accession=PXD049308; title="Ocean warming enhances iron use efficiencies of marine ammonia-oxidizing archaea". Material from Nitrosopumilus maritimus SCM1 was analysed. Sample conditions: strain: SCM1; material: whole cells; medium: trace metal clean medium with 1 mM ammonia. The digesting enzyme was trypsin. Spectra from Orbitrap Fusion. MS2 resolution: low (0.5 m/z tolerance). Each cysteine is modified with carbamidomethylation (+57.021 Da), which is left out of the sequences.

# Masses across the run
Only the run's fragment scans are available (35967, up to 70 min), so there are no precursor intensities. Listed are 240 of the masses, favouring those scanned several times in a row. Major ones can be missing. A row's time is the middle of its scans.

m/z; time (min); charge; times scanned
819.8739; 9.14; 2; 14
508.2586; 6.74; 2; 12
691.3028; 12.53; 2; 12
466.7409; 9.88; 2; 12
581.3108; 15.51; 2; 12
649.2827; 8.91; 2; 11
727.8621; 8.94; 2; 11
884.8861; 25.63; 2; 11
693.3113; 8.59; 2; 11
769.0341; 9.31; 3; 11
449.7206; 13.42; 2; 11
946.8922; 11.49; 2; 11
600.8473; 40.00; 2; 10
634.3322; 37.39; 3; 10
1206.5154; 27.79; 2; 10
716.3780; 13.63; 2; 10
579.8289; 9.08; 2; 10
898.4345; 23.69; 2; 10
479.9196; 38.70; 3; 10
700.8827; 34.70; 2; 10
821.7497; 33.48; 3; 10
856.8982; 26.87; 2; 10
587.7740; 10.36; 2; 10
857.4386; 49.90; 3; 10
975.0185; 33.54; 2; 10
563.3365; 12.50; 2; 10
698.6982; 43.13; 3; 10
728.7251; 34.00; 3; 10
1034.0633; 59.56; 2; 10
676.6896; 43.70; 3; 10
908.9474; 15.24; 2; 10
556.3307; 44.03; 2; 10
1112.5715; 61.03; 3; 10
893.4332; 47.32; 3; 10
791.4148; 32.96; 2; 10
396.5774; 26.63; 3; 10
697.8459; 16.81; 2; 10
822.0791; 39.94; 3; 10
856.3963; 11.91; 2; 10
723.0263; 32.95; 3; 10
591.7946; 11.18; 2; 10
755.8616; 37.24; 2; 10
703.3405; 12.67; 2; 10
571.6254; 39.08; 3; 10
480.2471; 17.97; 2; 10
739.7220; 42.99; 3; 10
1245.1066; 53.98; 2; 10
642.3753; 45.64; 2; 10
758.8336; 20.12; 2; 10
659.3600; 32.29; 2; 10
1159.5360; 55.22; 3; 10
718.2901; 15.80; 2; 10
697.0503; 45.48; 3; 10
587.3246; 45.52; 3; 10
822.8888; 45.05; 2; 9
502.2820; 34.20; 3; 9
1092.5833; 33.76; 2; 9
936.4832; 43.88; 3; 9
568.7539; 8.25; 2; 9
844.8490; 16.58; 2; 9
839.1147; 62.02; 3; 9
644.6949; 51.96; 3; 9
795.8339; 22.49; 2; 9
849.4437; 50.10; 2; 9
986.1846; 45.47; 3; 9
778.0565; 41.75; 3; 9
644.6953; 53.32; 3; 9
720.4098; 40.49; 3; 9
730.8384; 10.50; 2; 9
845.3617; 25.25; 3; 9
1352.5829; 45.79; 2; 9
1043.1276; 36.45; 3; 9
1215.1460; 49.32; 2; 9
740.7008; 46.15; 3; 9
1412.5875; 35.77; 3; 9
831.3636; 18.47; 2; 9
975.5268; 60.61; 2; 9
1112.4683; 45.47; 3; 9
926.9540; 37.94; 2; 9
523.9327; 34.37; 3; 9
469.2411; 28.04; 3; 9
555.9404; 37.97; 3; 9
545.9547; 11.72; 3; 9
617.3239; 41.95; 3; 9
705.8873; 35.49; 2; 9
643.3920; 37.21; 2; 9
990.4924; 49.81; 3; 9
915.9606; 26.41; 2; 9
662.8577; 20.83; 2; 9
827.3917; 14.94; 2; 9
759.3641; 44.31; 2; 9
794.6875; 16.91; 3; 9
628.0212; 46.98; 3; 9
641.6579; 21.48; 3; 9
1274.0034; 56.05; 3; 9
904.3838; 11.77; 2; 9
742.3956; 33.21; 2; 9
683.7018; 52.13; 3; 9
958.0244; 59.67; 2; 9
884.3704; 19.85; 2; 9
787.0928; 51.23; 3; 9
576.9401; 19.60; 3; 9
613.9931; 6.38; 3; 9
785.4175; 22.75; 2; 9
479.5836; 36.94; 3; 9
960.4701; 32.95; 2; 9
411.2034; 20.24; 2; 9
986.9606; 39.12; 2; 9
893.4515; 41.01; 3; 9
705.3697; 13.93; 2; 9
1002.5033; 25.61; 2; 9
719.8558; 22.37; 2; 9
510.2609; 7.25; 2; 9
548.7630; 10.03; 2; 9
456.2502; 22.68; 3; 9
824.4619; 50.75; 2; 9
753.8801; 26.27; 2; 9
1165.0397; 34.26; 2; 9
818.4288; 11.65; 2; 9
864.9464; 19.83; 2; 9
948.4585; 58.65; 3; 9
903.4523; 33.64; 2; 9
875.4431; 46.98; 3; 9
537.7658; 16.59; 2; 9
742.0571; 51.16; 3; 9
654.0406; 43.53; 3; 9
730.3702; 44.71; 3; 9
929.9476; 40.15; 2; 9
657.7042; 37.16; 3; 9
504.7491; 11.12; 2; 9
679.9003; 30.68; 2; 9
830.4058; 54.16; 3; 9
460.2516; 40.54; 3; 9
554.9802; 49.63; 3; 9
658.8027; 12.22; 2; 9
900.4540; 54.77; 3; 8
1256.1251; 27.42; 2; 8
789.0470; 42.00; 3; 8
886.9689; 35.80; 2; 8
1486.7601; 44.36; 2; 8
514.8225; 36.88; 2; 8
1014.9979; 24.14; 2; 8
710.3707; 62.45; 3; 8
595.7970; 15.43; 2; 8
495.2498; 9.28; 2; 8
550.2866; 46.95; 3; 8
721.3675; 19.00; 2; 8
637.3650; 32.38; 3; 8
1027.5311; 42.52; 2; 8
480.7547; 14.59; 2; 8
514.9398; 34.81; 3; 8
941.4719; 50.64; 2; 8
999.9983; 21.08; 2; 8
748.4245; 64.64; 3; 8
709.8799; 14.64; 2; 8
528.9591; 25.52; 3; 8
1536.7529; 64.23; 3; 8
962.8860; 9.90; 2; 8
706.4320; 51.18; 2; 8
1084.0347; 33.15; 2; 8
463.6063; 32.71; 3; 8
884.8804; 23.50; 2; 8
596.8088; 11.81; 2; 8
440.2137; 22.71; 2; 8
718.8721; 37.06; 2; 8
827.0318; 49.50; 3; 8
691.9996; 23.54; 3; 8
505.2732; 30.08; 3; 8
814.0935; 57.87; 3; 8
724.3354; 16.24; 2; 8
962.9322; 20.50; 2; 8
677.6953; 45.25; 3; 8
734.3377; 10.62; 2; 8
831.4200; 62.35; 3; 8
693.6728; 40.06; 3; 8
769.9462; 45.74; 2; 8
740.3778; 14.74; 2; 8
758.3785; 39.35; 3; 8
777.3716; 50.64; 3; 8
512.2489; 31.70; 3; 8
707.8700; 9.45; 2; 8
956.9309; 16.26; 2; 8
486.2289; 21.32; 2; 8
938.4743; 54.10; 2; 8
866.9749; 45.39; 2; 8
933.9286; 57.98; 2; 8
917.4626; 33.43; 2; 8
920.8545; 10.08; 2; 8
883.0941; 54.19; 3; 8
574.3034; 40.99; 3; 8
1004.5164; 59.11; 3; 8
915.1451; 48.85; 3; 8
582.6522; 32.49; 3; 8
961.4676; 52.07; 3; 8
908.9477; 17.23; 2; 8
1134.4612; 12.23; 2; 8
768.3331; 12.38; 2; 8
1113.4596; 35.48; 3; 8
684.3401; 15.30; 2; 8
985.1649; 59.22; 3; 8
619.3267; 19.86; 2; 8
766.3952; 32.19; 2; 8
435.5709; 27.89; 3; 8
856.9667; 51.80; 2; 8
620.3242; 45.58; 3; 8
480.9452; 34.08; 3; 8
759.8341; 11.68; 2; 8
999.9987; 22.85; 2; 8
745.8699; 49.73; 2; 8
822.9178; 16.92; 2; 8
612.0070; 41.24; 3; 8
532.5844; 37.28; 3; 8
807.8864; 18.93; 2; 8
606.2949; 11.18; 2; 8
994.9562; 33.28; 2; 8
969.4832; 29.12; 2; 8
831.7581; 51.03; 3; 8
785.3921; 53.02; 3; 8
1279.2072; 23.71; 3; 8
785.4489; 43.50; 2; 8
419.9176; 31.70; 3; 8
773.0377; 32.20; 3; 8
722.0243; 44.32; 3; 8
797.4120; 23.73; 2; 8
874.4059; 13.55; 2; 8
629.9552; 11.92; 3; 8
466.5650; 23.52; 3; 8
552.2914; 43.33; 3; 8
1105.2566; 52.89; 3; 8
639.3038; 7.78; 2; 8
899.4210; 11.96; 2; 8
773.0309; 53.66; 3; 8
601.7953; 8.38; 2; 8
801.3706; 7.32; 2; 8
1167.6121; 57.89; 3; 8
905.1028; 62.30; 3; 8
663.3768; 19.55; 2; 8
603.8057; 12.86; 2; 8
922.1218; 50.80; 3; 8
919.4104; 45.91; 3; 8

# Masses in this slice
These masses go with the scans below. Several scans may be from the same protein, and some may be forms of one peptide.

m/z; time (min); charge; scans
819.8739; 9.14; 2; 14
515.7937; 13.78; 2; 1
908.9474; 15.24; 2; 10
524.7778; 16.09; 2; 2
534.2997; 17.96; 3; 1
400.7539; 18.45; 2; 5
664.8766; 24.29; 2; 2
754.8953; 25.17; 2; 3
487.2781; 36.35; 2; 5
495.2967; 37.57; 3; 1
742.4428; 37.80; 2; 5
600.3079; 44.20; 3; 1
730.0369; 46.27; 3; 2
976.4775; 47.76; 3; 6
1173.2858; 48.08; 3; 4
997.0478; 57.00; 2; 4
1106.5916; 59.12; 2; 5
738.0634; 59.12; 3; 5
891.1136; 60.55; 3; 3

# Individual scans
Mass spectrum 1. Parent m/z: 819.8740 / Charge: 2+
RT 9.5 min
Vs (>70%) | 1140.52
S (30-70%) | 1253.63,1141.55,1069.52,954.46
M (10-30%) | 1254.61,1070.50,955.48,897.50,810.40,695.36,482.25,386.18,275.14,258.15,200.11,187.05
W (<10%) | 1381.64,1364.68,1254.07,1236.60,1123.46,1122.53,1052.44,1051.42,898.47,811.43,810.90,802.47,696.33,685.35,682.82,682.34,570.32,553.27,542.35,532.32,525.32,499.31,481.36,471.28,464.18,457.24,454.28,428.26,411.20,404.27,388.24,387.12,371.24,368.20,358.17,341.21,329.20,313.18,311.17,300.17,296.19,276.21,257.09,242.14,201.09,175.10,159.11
Top candidate: GEAQLADGSDYQQTR [confident, 99%]
Protein: Uncharacterized protein (Nmar_0627, A9A394)
Peaks accounted for: 159.11 is a2, 175.10 is y1, 187.05 is b2, 258.15 is b3, 276.21 is y2, 358.17 is a4, 368.20 is b4-H2O, 386.18 is b4, 387.12 is b4 iso1, 404.27 is y3, 471.28 is a5, 481.36 is b5-H2O, 482.25 is b5-NH3, 499.31 is b5, 532.32 is y4, 542.35 is a6, 553.27 is b6-NH3, 570.32 is b6, 685.35 is b7, 695.36 is y5, 696.33 is y5 iso1, 810.40 is y6, 810.90 is p-H2O^2, 897.50 is y7, 898.47 is y7 iso1, 954.46 is y8, 955.48 is y8 iso1, 1051.42 is y9-H2O, 1052.44 is y9-NH3, 1069.52 is y9, 1070.50 is y9 iso1, 1122.53 is y10-H2O, 1140.52 is y10, 1141.55 is y10 iso1, 1236.60 is y11-NH3, 1253.63 is y11, 1364.68 is y12-NH3, 1381.64 is y12

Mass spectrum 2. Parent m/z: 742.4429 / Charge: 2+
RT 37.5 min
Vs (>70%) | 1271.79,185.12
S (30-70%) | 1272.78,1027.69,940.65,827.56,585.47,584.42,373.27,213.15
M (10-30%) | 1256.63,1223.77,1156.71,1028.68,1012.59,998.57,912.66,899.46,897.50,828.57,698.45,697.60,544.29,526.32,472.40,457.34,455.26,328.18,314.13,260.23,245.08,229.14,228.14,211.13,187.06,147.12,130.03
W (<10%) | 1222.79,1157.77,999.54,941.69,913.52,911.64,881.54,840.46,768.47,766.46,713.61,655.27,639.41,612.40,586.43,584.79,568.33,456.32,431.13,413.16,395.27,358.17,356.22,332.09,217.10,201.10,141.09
Top candidate: VLDESINQIVLIK [confident, 99%]
Protein: Putative snRNP Sm-like protein (Nmar_0221, A9A2Y9)
Peaks accounted for: 130.03 is y1-NH3, 147.12 is y1, 185.12 is a2, 213.15 is b2, 260.23 is y2, 328.18 is b3, 356.22 is y3-NH3, 373.27 is y3, 455.26 is y4-NH3, 457.34 is b4, 472.40 is y4, 526.32 is b5-H2O, 544.29 is b5, 585.47 is y5, 586.43 is y5 iso1, 639.41 is b6-H2O, 713.61 is y6, 827.56 is y7, 828.57 is y7 iso1, 881.54 is b8-H2O, 899.46 is b8, 940.65 is y8, 941.69 is y8 iso1, 1012.59 is b9, 1027.69 is y9, 1028.68 is y9 iso1, 1156.71 is y10, 1157.77 is y10 iso1, 1271.79 is y11, 1272.78 is y11 iso1

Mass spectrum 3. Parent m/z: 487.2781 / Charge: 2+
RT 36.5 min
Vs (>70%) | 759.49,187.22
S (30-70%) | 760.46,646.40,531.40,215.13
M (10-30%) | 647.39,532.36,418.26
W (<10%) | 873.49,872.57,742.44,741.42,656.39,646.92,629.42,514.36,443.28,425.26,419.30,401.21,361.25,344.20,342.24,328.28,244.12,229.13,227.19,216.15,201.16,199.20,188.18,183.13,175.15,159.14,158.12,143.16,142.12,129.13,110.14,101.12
Top candidate: TLIDLGWR [confident, 99%]
Protein: Uncharacterized protein (Nmar_0627, A9A394)
Peaks accounted for: 159.14 is imm(W), 175.15 is y1, 187.22 is a2, 215.13 is b2, 344.20 is y2-NH3, 361.25 is y2, 401.21 is y3-NH3, 418.26 is y3, 419.30 is y3 iso1, 443.28 is b4, 531.40 is y4, 532.36 is y4 iso1, 646.40 is y5, 759.49 is y6, 760.46 is y6 iso1, 872.57 is y7, 873.49 is y7 iso1

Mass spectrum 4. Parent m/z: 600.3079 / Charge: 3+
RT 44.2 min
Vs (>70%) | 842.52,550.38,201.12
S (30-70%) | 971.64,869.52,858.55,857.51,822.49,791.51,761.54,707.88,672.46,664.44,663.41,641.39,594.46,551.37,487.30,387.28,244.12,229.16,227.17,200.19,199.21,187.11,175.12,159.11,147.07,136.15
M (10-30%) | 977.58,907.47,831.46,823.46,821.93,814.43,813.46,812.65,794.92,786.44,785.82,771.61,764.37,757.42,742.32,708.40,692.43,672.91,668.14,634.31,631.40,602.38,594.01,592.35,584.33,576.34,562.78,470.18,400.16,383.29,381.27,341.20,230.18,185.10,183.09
Top candidate: VYEAEVMADQLYIVR [probable, 90%]
Protein: Uncharacterized protein (Nmar_0627, A9A394)
Peaks accounted for: 136.15 is imm(Y), 175.12 is y1, 387.28 is y3, 550.38 is y4, 551.37 is y4 iso1, 592.35 is b5, 594.46 is p-H2O^3, 663.41 is y5, 791.51 is y6, 822.49 is b7, 823.46 is b7 iso1, 977.58 is y8

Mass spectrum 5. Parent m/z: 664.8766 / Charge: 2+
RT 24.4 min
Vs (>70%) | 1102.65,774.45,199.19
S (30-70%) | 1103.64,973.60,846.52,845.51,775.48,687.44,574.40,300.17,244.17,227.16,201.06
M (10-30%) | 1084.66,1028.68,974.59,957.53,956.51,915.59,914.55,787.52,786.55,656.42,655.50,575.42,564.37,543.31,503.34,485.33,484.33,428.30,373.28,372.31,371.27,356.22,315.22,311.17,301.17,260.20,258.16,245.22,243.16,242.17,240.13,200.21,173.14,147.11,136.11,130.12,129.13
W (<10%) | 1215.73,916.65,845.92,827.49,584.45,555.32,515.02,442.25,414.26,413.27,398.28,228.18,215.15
Top candidate: LLEQASIANEIK [confident, 99%]
Protein: Chromosome segregation ATPase-like protein (Nmar_0754, A9A4G1)
Peaks accounted for: 129.13 is y1-H2O, 147.11 is y1, 199.19 is a2, 227.16 is b2, 242.17 is y2-H2O, 243.16 is y2-NH3, 260.20 is y2, 356.22 is b3, 371.27 is y3-H2O, 484.33 is b4, 485.33 is y4-H2O, 503.34 is y4, 555.32 is b5, 574.40 is y5, 575.42 is y5 iso1, 687.44 is y6, 774.45 is y7, 775.48 is y7 iso1, 827.49 is y8-H2O, 845.51 is y8, 956.51 is y9-NH3, 957.53 is y9-NH3 iso1, 973.60 is y9, 974.59 is y9 iso1, 1102.65 is y10, 1103.64 is y10 iso1, 1215.73 is y11

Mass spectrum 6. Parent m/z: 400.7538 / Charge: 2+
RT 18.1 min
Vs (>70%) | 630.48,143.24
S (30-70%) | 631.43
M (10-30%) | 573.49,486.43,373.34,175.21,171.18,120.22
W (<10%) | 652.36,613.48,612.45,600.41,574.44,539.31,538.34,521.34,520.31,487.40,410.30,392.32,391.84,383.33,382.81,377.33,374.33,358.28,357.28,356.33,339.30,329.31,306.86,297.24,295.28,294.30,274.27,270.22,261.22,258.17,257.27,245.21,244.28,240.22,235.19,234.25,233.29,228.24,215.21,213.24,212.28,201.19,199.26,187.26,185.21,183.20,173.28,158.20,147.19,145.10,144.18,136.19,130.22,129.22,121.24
Top candidate: GLGSIVVR [confident, 99%]
Protein: Putative snRNP Sm-like protein (Nmar_0221, A9A2Y9)
Peaks accounted for: 143.24 is a2, 171.18 is b2, 175.21 is y1, 228.24 is b3, 257.27 is y2-NH3, 274.27 is y2, 297.24 is b4-H2O, 356.33 is y3-NH3, 373.34 is y3, 374.33 is y3 iso1, 410.30 is b5-H2O, 486.43 is y4, 487.40 is y4 iso1, 573.49 is y5, 574.44 is y5 iso1, 612.45 is y6-H2O, 630.48 is y6, 631.43 is y6 iso1

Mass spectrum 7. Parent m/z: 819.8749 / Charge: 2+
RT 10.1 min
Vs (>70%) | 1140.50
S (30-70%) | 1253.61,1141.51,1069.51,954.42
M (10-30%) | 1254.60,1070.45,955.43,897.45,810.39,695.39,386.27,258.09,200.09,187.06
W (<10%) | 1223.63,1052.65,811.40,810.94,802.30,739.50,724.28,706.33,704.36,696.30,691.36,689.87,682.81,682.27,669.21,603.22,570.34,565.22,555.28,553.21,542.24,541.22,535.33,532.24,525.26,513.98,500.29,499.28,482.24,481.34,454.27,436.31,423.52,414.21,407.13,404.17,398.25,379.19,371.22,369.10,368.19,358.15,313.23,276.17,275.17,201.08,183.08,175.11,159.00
The same precursor as scan 1. The peaks in common include scan 1's y4, y5, y6, y7, y8, y9, y10 and y11.
Top candidate: GEAQLADGSDYQQTR [confident, 99%]
Protein: Uncharacterized protein (Nmar_0627, A9A394)
Peaks accounted for: 159.00 is a2, 175.11 is y1, 187.06 is b2, 258.09 is b3, 276.17 is y2, 358.15 is a4, 368.19 is b4-H2O, 369.10 is b4-NH3, 386.27 is b4 or y3-H2O, 404.17 is y3, 481.34 is b5-H2O, 482.24 is b5-NH3, 499.28 is b5, 532.24 is y4, 535.33 is y9^2, 542.24 is a6, 553.21 is b6-NH3, 570.34 is b6, 691.36 is y12^2, 695.39 is y5, 696.30 is y5 iso1, 724.28 is b8-H2O, 810.39 is y6, 810.94 is p-H2O^2, 897.45 is y7, 954.42 is y8, 955.43 is y8 iso1, 1069.51 is y9, 1070.45 is y9 iso1, 1140.50 is y10, 1141.51 is y10 iso1, 1253.61 is y11, 1254.60 is y11 iso1

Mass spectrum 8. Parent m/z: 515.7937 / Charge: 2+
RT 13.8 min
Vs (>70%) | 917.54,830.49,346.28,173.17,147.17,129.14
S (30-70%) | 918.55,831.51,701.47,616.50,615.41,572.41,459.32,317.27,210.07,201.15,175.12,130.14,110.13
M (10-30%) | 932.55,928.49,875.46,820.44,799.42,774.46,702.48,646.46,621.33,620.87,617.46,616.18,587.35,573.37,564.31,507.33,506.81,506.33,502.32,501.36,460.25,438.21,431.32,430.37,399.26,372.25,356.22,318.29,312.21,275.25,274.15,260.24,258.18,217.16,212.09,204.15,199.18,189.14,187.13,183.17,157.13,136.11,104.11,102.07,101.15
Top candidate: LSEEIIAQK [confident, 99%]
Protein: Chromosome segregation ATPase-like protein (Nmar_0754, A9A4G1)
Peaks accounted for: 129.14 is y1-H2O, 147.17 is y1, 173.17 is a2, 183.17 is b2-H2O, 201.15 is b2, 258.18 is y2-NH3, 275.25 is y2, 312.21 is b3-H2O, 346.28 is y3, 459.32 is y4, 460.25 is y4 iso1, 506.81 is p-H2O^2, 572.41 is y5, 573.37 is y5 iso1, 701.47 is y6, 702.48 is y6 iso1, 830.49 is y7, 831.51 is y7 iso1, 917.54 is y8, 918.55 is y8 iso1

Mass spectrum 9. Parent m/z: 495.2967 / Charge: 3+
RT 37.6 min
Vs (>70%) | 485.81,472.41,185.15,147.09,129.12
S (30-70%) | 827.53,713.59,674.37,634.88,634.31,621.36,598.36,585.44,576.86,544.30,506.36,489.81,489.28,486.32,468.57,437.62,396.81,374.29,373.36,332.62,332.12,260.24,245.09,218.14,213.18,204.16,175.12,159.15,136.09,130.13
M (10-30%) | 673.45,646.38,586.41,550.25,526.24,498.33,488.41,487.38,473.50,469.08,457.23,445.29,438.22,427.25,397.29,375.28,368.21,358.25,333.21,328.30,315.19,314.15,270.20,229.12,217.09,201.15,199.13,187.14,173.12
Same neutral mass as scan 2, at another charge and at about the same time. Shared peaks include scan 2's b5, y1, y2, y3, y4, y5, y6 and y7.
Top candidate: VLDESINQIVLIK [confident, 99%]
Protein: Putative snRNP Sm-like protein (Nmar_0221, A9A2Y9)
Peaks accounted for: 129.12 is y1-H2O, 147.09 is y1, 185.15 is a2, 187.14 is y3^2, 213.18 is b2, 260.24 is y2, 328.30 is b3, 373.36 is y3, 457.23 is b4, 472.41 is y4, 473.50 is y4 iso1, 489.28 is p-H2O^3, 526.24 is b5-H2O, 544.30 is b5, 585.44 is y5, 713.59 is y6, 827.53 is y7

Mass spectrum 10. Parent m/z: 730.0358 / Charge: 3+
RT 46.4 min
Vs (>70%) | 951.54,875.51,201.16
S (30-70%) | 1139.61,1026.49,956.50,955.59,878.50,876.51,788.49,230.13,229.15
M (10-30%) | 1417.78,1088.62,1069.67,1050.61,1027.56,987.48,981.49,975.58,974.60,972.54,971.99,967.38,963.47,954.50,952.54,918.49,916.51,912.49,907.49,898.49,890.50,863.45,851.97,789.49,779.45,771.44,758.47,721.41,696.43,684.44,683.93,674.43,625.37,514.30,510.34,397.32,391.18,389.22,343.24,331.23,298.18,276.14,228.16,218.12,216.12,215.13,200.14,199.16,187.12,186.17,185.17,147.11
Top candidate: ADGSQAQITDLNVSYDIHLK [confident, 99%]
Protein: Uncharacterized protein (Nmar_0627, A9A394)
Peaks accounted for: 147.11 is y1, 187.12 is b2, 199.16 is y3^2, 216.12 is a3, 230.13 is b5^2, 331.23 is b4, 397.32 is y3, 510.34 is y4, 625.37 is y5, 771.44 is b8, 788.49 is y6, 789.49 is y6 iso1, 875.51 is y7, 876.51 is y7 iso1, 974.60 is y8, 975.58 is y8 iso1, 987.48 is b10, 1088.62 is y9, 1417.78 is y12

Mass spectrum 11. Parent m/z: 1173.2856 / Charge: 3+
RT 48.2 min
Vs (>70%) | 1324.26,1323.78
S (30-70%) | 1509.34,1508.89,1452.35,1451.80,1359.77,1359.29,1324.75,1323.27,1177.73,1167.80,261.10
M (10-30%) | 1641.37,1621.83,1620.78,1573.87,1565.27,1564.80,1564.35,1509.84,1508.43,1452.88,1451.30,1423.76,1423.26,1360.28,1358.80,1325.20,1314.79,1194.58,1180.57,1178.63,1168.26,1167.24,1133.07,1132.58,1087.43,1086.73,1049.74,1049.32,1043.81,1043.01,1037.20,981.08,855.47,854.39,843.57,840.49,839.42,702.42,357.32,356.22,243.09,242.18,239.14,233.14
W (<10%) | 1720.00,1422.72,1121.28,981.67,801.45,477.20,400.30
Top candidate: EMIQNGQAPSQFILRPEVAQVILDHPKPFVD selected as M+1 [probable, 90%]
Protein: Sulfate adenylyltransferase (sat, A9A541)
Peaks accounted for: 233.14 is y2, 243.09 is b2-H2O, 261.10 is b2, 356.22 is b3-H2O, 477.20 is y4, 702.42 is y6, 801.45 is b7, 839.42 is y7, 854.39 is b8-H2O or y15^2, 855.47 is b8-NH3, 1037.20 is y18^2, 1180.57 is y10, 1323.27 is y23^2, 1358.80 is y24^2, 1423.26 is y25^2, 1451.30 is y26^2, 1508.43 is y27^2

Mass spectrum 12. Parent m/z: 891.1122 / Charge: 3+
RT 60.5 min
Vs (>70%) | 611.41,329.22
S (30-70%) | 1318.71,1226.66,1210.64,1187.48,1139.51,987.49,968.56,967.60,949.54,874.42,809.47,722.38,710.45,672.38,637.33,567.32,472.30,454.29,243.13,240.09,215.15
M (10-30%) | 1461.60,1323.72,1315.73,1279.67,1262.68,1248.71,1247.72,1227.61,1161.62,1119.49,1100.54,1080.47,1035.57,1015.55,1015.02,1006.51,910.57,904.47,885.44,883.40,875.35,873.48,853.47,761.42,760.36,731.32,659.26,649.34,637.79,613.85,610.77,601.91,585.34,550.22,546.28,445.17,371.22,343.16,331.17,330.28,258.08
Top candidate: [Acetyl]-SQLTLSQTIENVQSLIDSGNGDPGR [confident, 99%]
Protein: Chromosome segregation ATPase-like protein (Nmar_0754, A9A4G1)
Peaks accounted for: 215.15 is y2-NH3, 240.09 is b2-H2O, 258.08 is b2, 329.22 is y3, 343.16 is a3, 371.22 is b3, 454.29 is b4-H2O, 472.30 is b4, 567.32 is b5-H2O, 585.34 is b5, 649.34 is y13-H2O^2, 672.38 is y7 or b6, 873.48 is a8, 874.42 is y9, 875.35 is y9 iso1, 883.40 is b8-H2O, 885.44 is p-H2O^3, 987.49 is y10, 1100.54 is y11, 1187.48 is y12, 1262.68 is y24-H2O^2, 1315.73 is y13

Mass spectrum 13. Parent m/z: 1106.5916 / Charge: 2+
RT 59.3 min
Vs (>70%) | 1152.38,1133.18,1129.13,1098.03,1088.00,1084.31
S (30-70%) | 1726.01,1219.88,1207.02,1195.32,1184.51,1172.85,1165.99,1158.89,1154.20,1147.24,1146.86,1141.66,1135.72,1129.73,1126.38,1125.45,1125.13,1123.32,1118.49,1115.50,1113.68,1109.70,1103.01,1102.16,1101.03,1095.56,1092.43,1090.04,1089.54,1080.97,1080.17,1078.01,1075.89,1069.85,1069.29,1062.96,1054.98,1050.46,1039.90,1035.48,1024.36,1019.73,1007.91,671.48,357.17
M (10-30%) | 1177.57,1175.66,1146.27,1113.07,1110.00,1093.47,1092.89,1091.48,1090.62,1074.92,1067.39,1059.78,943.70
Top candidate: EQVMPLLEAIMSAQPTVNIK [possible, 60%] / another sequence or form [possible, 40%]
Protein: Uncharacterized protein (Nmar_1190, A9A5T1), if the peptide is right
Peaks accounted for: 357.17 is b3, 671.48 is y6, 1098.03 is p-H2O^2

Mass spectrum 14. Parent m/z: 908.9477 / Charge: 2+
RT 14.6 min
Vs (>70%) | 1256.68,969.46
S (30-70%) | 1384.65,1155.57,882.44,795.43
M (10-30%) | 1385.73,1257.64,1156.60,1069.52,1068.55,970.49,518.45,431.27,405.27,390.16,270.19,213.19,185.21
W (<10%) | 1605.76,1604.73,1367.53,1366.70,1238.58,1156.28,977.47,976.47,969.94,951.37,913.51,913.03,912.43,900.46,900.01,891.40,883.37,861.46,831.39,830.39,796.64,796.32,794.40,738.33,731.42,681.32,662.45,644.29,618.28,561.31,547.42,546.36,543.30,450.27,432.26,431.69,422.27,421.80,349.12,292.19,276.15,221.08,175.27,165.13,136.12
Top candidate: LVGYQTSVSSGGYQTNR [confident, 99%]
Protein: Uncharacterized protein (Nmar_0627, A9A394)
Peaks accounted for: 136.12 is imm(Y), 175.27 is y1, 185.21 is a2, 213.19 is b2, 270.19 is b3, 390.16 is y3, 405.27 is a4, 518.45 is y4, 543.30 is b5-H2O, 561.31 is b5, 644.29 is b6-H2O, 662.45 is b6, 681.32 is y5, 731.42 is b7-H2O, 738.33 is y6, 795.43 is y7, 796.32 is y7 iso1, 830.39 is b8-H2O, 831.39 is b8-NH3, 882.44 is y8, 883.37 is y8 iso1, 900.01 is p-H2O^2, 951.37 is y9-H2O, 969.46 is y9, 1068.55 is y10, 1069.52 is y10 iso1, 1155.57 is y11, 1238.58 is y12-H2O, 1256.68 is y12, 1257.64 is y12 iso1, 1366.70 is y13-H2O, 1367.53 is y13-H2O iso1, 1384.65 is y13, 1385.73 is y13 iso1, 1604.73 is y15, 1605.76 is y15 iso1

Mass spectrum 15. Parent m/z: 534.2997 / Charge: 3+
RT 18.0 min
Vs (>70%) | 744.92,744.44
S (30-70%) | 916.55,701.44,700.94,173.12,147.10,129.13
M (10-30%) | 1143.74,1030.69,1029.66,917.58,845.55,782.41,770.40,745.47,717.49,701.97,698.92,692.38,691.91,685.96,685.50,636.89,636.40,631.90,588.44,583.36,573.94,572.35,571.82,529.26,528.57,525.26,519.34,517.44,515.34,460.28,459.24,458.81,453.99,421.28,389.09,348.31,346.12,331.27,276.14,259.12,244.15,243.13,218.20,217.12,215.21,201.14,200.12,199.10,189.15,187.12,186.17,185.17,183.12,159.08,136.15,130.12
Relative to scan 8, the neutral mass is about 570.30 Da heavier. Shared peaks include that scan's b2 and y1. Moved by the same mass: scan 8's y2 to 845.55 (y7 here), y3 to 916.55 (y8 here), y4 to 1029.66 (y9 here).
Top candidate: LSEEIIAQKEELAK [confident, 99%]
Protein: Chromosome segregation ATPase-like protein (Nmar_0754, A9A4G1)
Peaks accounted for: 129.13 is y1-H2O, 147.10 is y1, 173.12 is a2, 183.12 is b2-H2O, 201.14 is b2, 218.20 is y2, 331.27 is y3, 458.81 is y8^2, 459.24 is b4, 460.28 is y4, 515.34 is y9^2, 528.57 is p-H2O^3, 685.50 is b6, 700.94 is y12^2, 717.49 is y6, 744.44 is y13^2, 845.55 is y7, 916.55 is y8, 917.58 is y8 iso1, 1029.66 is y9

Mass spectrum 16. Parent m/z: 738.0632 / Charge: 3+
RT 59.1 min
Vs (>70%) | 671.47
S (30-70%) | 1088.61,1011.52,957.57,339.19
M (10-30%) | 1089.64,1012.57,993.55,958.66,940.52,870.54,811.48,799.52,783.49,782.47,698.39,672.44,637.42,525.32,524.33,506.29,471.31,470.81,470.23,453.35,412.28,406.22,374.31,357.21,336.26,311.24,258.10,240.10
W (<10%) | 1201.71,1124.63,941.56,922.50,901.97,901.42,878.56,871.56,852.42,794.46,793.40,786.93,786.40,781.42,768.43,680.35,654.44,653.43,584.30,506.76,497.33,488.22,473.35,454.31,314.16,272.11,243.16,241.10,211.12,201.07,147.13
Top candidate: EQVMPLLEAIMSAQPTVNIK [confident, 99%]
Protein: Uncharacterized protein (Nmar_1190, A9A5T1)
Peaks accounted for: 147.13 is y1, 240.10 is b2-H2O, 243.16 is y2-NH3, 258.10 is b2, 336.26 is y6^2, 339.19 is b3-H2O, 357.21 is b3, 374.31 is y3, 406.22 is b7^2, 470.23 is b4-H2O, 473.35 is y4, 488.22 is b4, 506.29 is b9^2, 653.43 is y6-H2O, 671.47 is y6, 672.44 is y6 iso1, 680.35 is b6-H2O, 698.39 is b6, 781.42 is y7-H2O, 782.47 is y7-NH3, 793.40 is b7-H2O, 794.46 is b7-NH3, 799.52 is y7, 811.48 is b7, 870.54 is y8, 871.56 is y8 iso1, 922.50 is b8-H2O, 940.52 is b8, 941.56 is b8 iso1, 957.57 is y9, 958.66 is y9 iso1, 993.55 is b9-H2O, 1011.52 is b9, 1012.57 is b9 iso1, 1088.61 is y10, 1089.64 is y10 iso1, 1124.63 is b10, 1201.71 is y11

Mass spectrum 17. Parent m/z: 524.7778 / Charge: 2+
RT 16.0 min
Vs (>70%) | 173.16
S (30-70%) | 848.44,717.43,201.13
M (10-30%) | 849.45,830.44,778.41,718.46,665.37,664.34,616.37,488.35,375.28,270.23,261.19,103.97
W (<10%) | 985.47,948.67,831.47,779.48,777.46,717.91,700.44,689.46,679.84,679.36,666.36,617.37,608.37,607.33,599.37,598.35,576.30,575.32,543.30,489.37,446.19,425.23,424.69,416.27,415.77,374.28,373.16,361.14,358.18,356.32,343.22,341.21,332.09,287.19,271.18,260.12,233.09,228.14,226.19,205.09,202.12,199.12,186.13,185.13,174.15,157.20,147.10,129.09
Top candidate: SLMTQLNNK [confident, 99%]
Protein: Uncharacterized protein (Nmar_0627, A9A394)
Peaks accounted for: 103.97 is imm(M), 129.09 is y1-H2O, 147.10 is y1, 173.16 is a2, 201.13 is b2, 261.19 is y2, 332.09 is b3, 358.18 is y3-NH3, 375.28 is y3, 488.35 is y4, 489.37 is y4 iso1, 543.30 is b5-H2O, 598.35 is y5-H2O, 599.37 is y5-NH3, 616.37 is y5, 617.37 is y5 iso1, 700.44 is y6-NH3, 717.43 is y6, 830.44 is y7-H2O, 848.44 is y7, 849.45 is y7 iso1

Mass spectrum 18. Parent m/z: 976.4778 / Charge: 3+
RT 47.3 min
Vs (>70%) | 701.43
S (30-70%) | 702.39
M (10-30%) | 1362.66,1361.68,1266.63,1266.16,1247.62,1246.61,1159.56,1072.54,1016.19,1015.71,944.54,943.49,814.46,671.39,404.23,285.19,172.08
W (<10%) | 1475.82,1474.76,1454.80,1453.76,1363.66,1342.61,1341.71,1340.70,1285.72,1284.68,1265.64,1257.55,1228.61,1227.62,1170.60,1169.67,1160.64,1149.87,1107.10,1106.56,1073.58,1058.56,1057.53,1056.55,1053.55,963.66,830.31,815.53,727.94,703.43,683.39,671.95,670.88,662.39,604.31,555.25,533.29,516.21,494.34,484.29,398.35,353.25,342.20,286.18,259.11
Top candidate: GNLLGFDQHMNLLLDSSEEIPAEGEAK [confident, 99%]
Protein: Putative snRNP Sm-like protein (Nmar_0221, A9A2Y9)
Peaks accounted for: 172.08 is b2, 285.19 is b3, 398.35 is b4, 404.23 is y4, 516.21 is y5-NH3, 533.29 is y5, 604.31 is y6, 670.88 is b12^2, 683.39 is y7-H2O, 701.43 is y7, 702.39 is y7 iso1, 814.46 is y8, 815.53 is y8 iso1, 943.49 is y9, 944.54 is y9 iso1, 1072.54 is y10, 1073.58 is y10 iso1, 1159.56 is y11, 1160.64 is y11 iso1, 1227.62 is b11, 1246.61 is y12, 1265.64 is y23^2, 1340.70 is b12, 1361.68 is y13, 1362.66 is y13 iso1, 1453.76 is b13, 1454.80 is b13 iso1, 1474.76 is y14, 1475.82 is y14 iso1

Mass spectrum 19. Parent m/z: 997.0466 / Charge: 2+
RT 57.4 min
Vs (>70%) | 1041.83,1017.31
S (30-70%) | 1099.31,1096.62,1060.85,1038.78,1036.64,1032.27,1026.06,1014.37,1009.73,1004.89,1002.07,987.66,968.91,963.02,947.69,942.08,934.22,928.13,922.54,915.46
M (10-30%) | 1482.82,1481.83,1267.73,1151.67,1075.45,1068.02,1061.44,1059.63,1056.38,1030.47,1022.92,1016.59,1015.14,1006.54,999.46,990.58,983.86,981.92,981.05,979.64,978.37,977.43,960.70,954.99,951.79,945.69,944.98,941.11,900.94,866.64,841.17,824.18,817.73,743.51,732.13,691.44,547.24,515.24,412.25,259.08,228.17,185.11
Top candidate: VIIEGTLSNYVITQDSLK [possible, 60%] / another sequence or form [possible, 40%]
Protein: Uncharacterized protein (Nmar_0627, A9A394), if the peptide is right
Peaks accounted for: 185.11 is a2, 691.44 is y6, 947.69 is y17^2, 987.66 is p-H2O^2, 1267.73 is y11, 1481.83 is y13, 1482.82 is y13 iso1

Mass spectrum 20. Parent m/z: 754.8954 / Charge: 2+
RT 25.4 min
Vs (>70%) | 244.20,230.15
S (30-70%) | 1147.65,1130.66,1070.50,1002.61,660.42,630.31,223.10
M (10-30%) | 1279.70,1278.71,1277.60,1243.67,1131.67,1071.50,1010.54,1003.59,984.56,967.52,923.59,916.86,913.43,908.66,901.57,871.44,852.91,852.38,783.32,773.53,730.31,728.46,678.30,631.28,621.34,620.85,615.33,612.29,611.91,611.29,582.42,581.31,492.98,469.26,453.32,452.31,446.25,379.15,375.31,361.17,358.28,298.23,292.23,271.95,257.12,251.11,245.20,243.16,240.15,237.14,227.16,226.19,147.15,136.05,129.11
Top candidate: SYQQTQITIAMPK [confident, 99%]
Protein: Uncharacterized protein (Nmar_1190, A9A5T1)
Peaks accounted for: 129.11 is y1-H2O, 136.05 is imm(Y), 147.15 is y1, 223.10 is a2, 226.19 is y2-H2O, 227.16 is y2-NH3, 244.20 is y2, 251.11 is b2, 361.17 is b3-H2O, 375.31 is y3, 379.15 is b3, 446.25 is y4, 630.31 is y11^2, 660.42 is y6, 773.53 is y7, 901.57 is y8, 984.56 is y9-H2O, 1002.61 is y9, 1003.59 is y9 iso1, 1130.66 is y10, 1131.67 is y10 iso1

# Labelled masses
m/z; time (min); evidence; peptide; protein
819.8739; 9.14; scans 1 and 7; GEAQLADGSDYQQTR; Uncharacterized protein (A9A394)
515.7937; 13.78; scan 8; LSEEIIAQK; Chromosome segregation ATPase-like protein (A9A4G1)
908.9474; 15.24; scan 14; LVGYQTSVSSGGYQTNR; Uncharacterized protein (A9A394)
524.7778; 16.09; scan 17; SLMTQLNNK; Uncharacterized protein (A9A394)
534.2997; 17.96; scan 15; LSEEIIAQKEELAK; Chromosome segregation ATPase-like protein (A9A4G1)
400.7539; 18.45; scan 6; GLGSIVVR; Putative snRNP Sm-like protein (A9A2Y9)
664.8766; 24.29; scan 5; LLEQASIANEIK; Chromosome segregation ATPase-like protein (A9A4G1)
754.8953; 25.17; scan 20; SYQQTQITIAMPK; Uncharacterized protein (A9A5T1)
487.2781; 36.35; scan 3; TLIDLGWR; Uncharacterized protein (A9A394)
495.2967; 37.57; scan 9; VLDESINQIVLIK; Putative snRNP Sm-like protein (A9A2Y9)
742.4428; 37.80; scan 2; VLDESINQIVLIK; Putative snRNP Sm-like protein (A9A2Y9)
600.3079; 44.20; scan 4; VYEAEVMADQLYIVR; Uncharacterized protein (A9A394)
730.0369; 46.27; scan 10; ADGSQAQITDLNVSYDIHLK; Uncharacterized protein (A9A394)
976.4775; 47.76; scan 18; GNLLGFDQHMNLLLDSSEEIPAEGEAK; Putative snRNP Sm-like protein (A9A2Y9)
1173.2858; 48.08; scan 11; EMIQNGQAPSQFILRPEVAQVILDHPKPFVD selected as M+1; sat
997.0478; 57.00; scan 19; VIIEGTLSNYVITQDSLK (uncertain); Uncharacterized protein (A9A394), if the peptide is right
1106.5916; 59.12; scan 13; EQVMPLLEAIMSAQPTVNIK (uncertain); Uncharacterized protein (A9A5T1), if the peptide is right
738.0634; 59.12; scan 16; EQVMPLLEAIMSAQPTVNIK; Uncharacterized protein (A9A5T1)
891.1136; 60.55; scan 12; [Acetyl]-SQLTLSQTIENVQSLIDSGNGDPGR; Chromosome segregation ATPase-like protein (A9A4G1)

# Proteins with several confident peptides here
- Scans 1, 3, 4, 7, 10, 14 and 17: 6 peptides of Uncharacterized protein (Nmar_0627, A9A394). These scans cover residues 83-91, 94-113, 143-150, 256-270 and 357-388 of its 458 residues. Scan 19 may belong here too.
- Scans 2, 6, 9 and 18: 3 peptides of Putative snRNP Sm-like protein (Nmar_0221, A9A2Y9). These scans cover residues 9-21 and 30-64 of its 78 residues.
- Scans 5, 8, 12 and 15: 4 peptides of Chromosome segregation ATPase-like protein (Nmar_0754, A9A4G1). These scans cover residues 2-26, 241-254 and 316-327 of its 493 residues.
- Scans 16 and 20: 2 peptides of Uncharacterized protein (Nmar_1190, A9A5T1). These scans cover residues 32-64 of its 86 residues. Scan 13 may belong here too.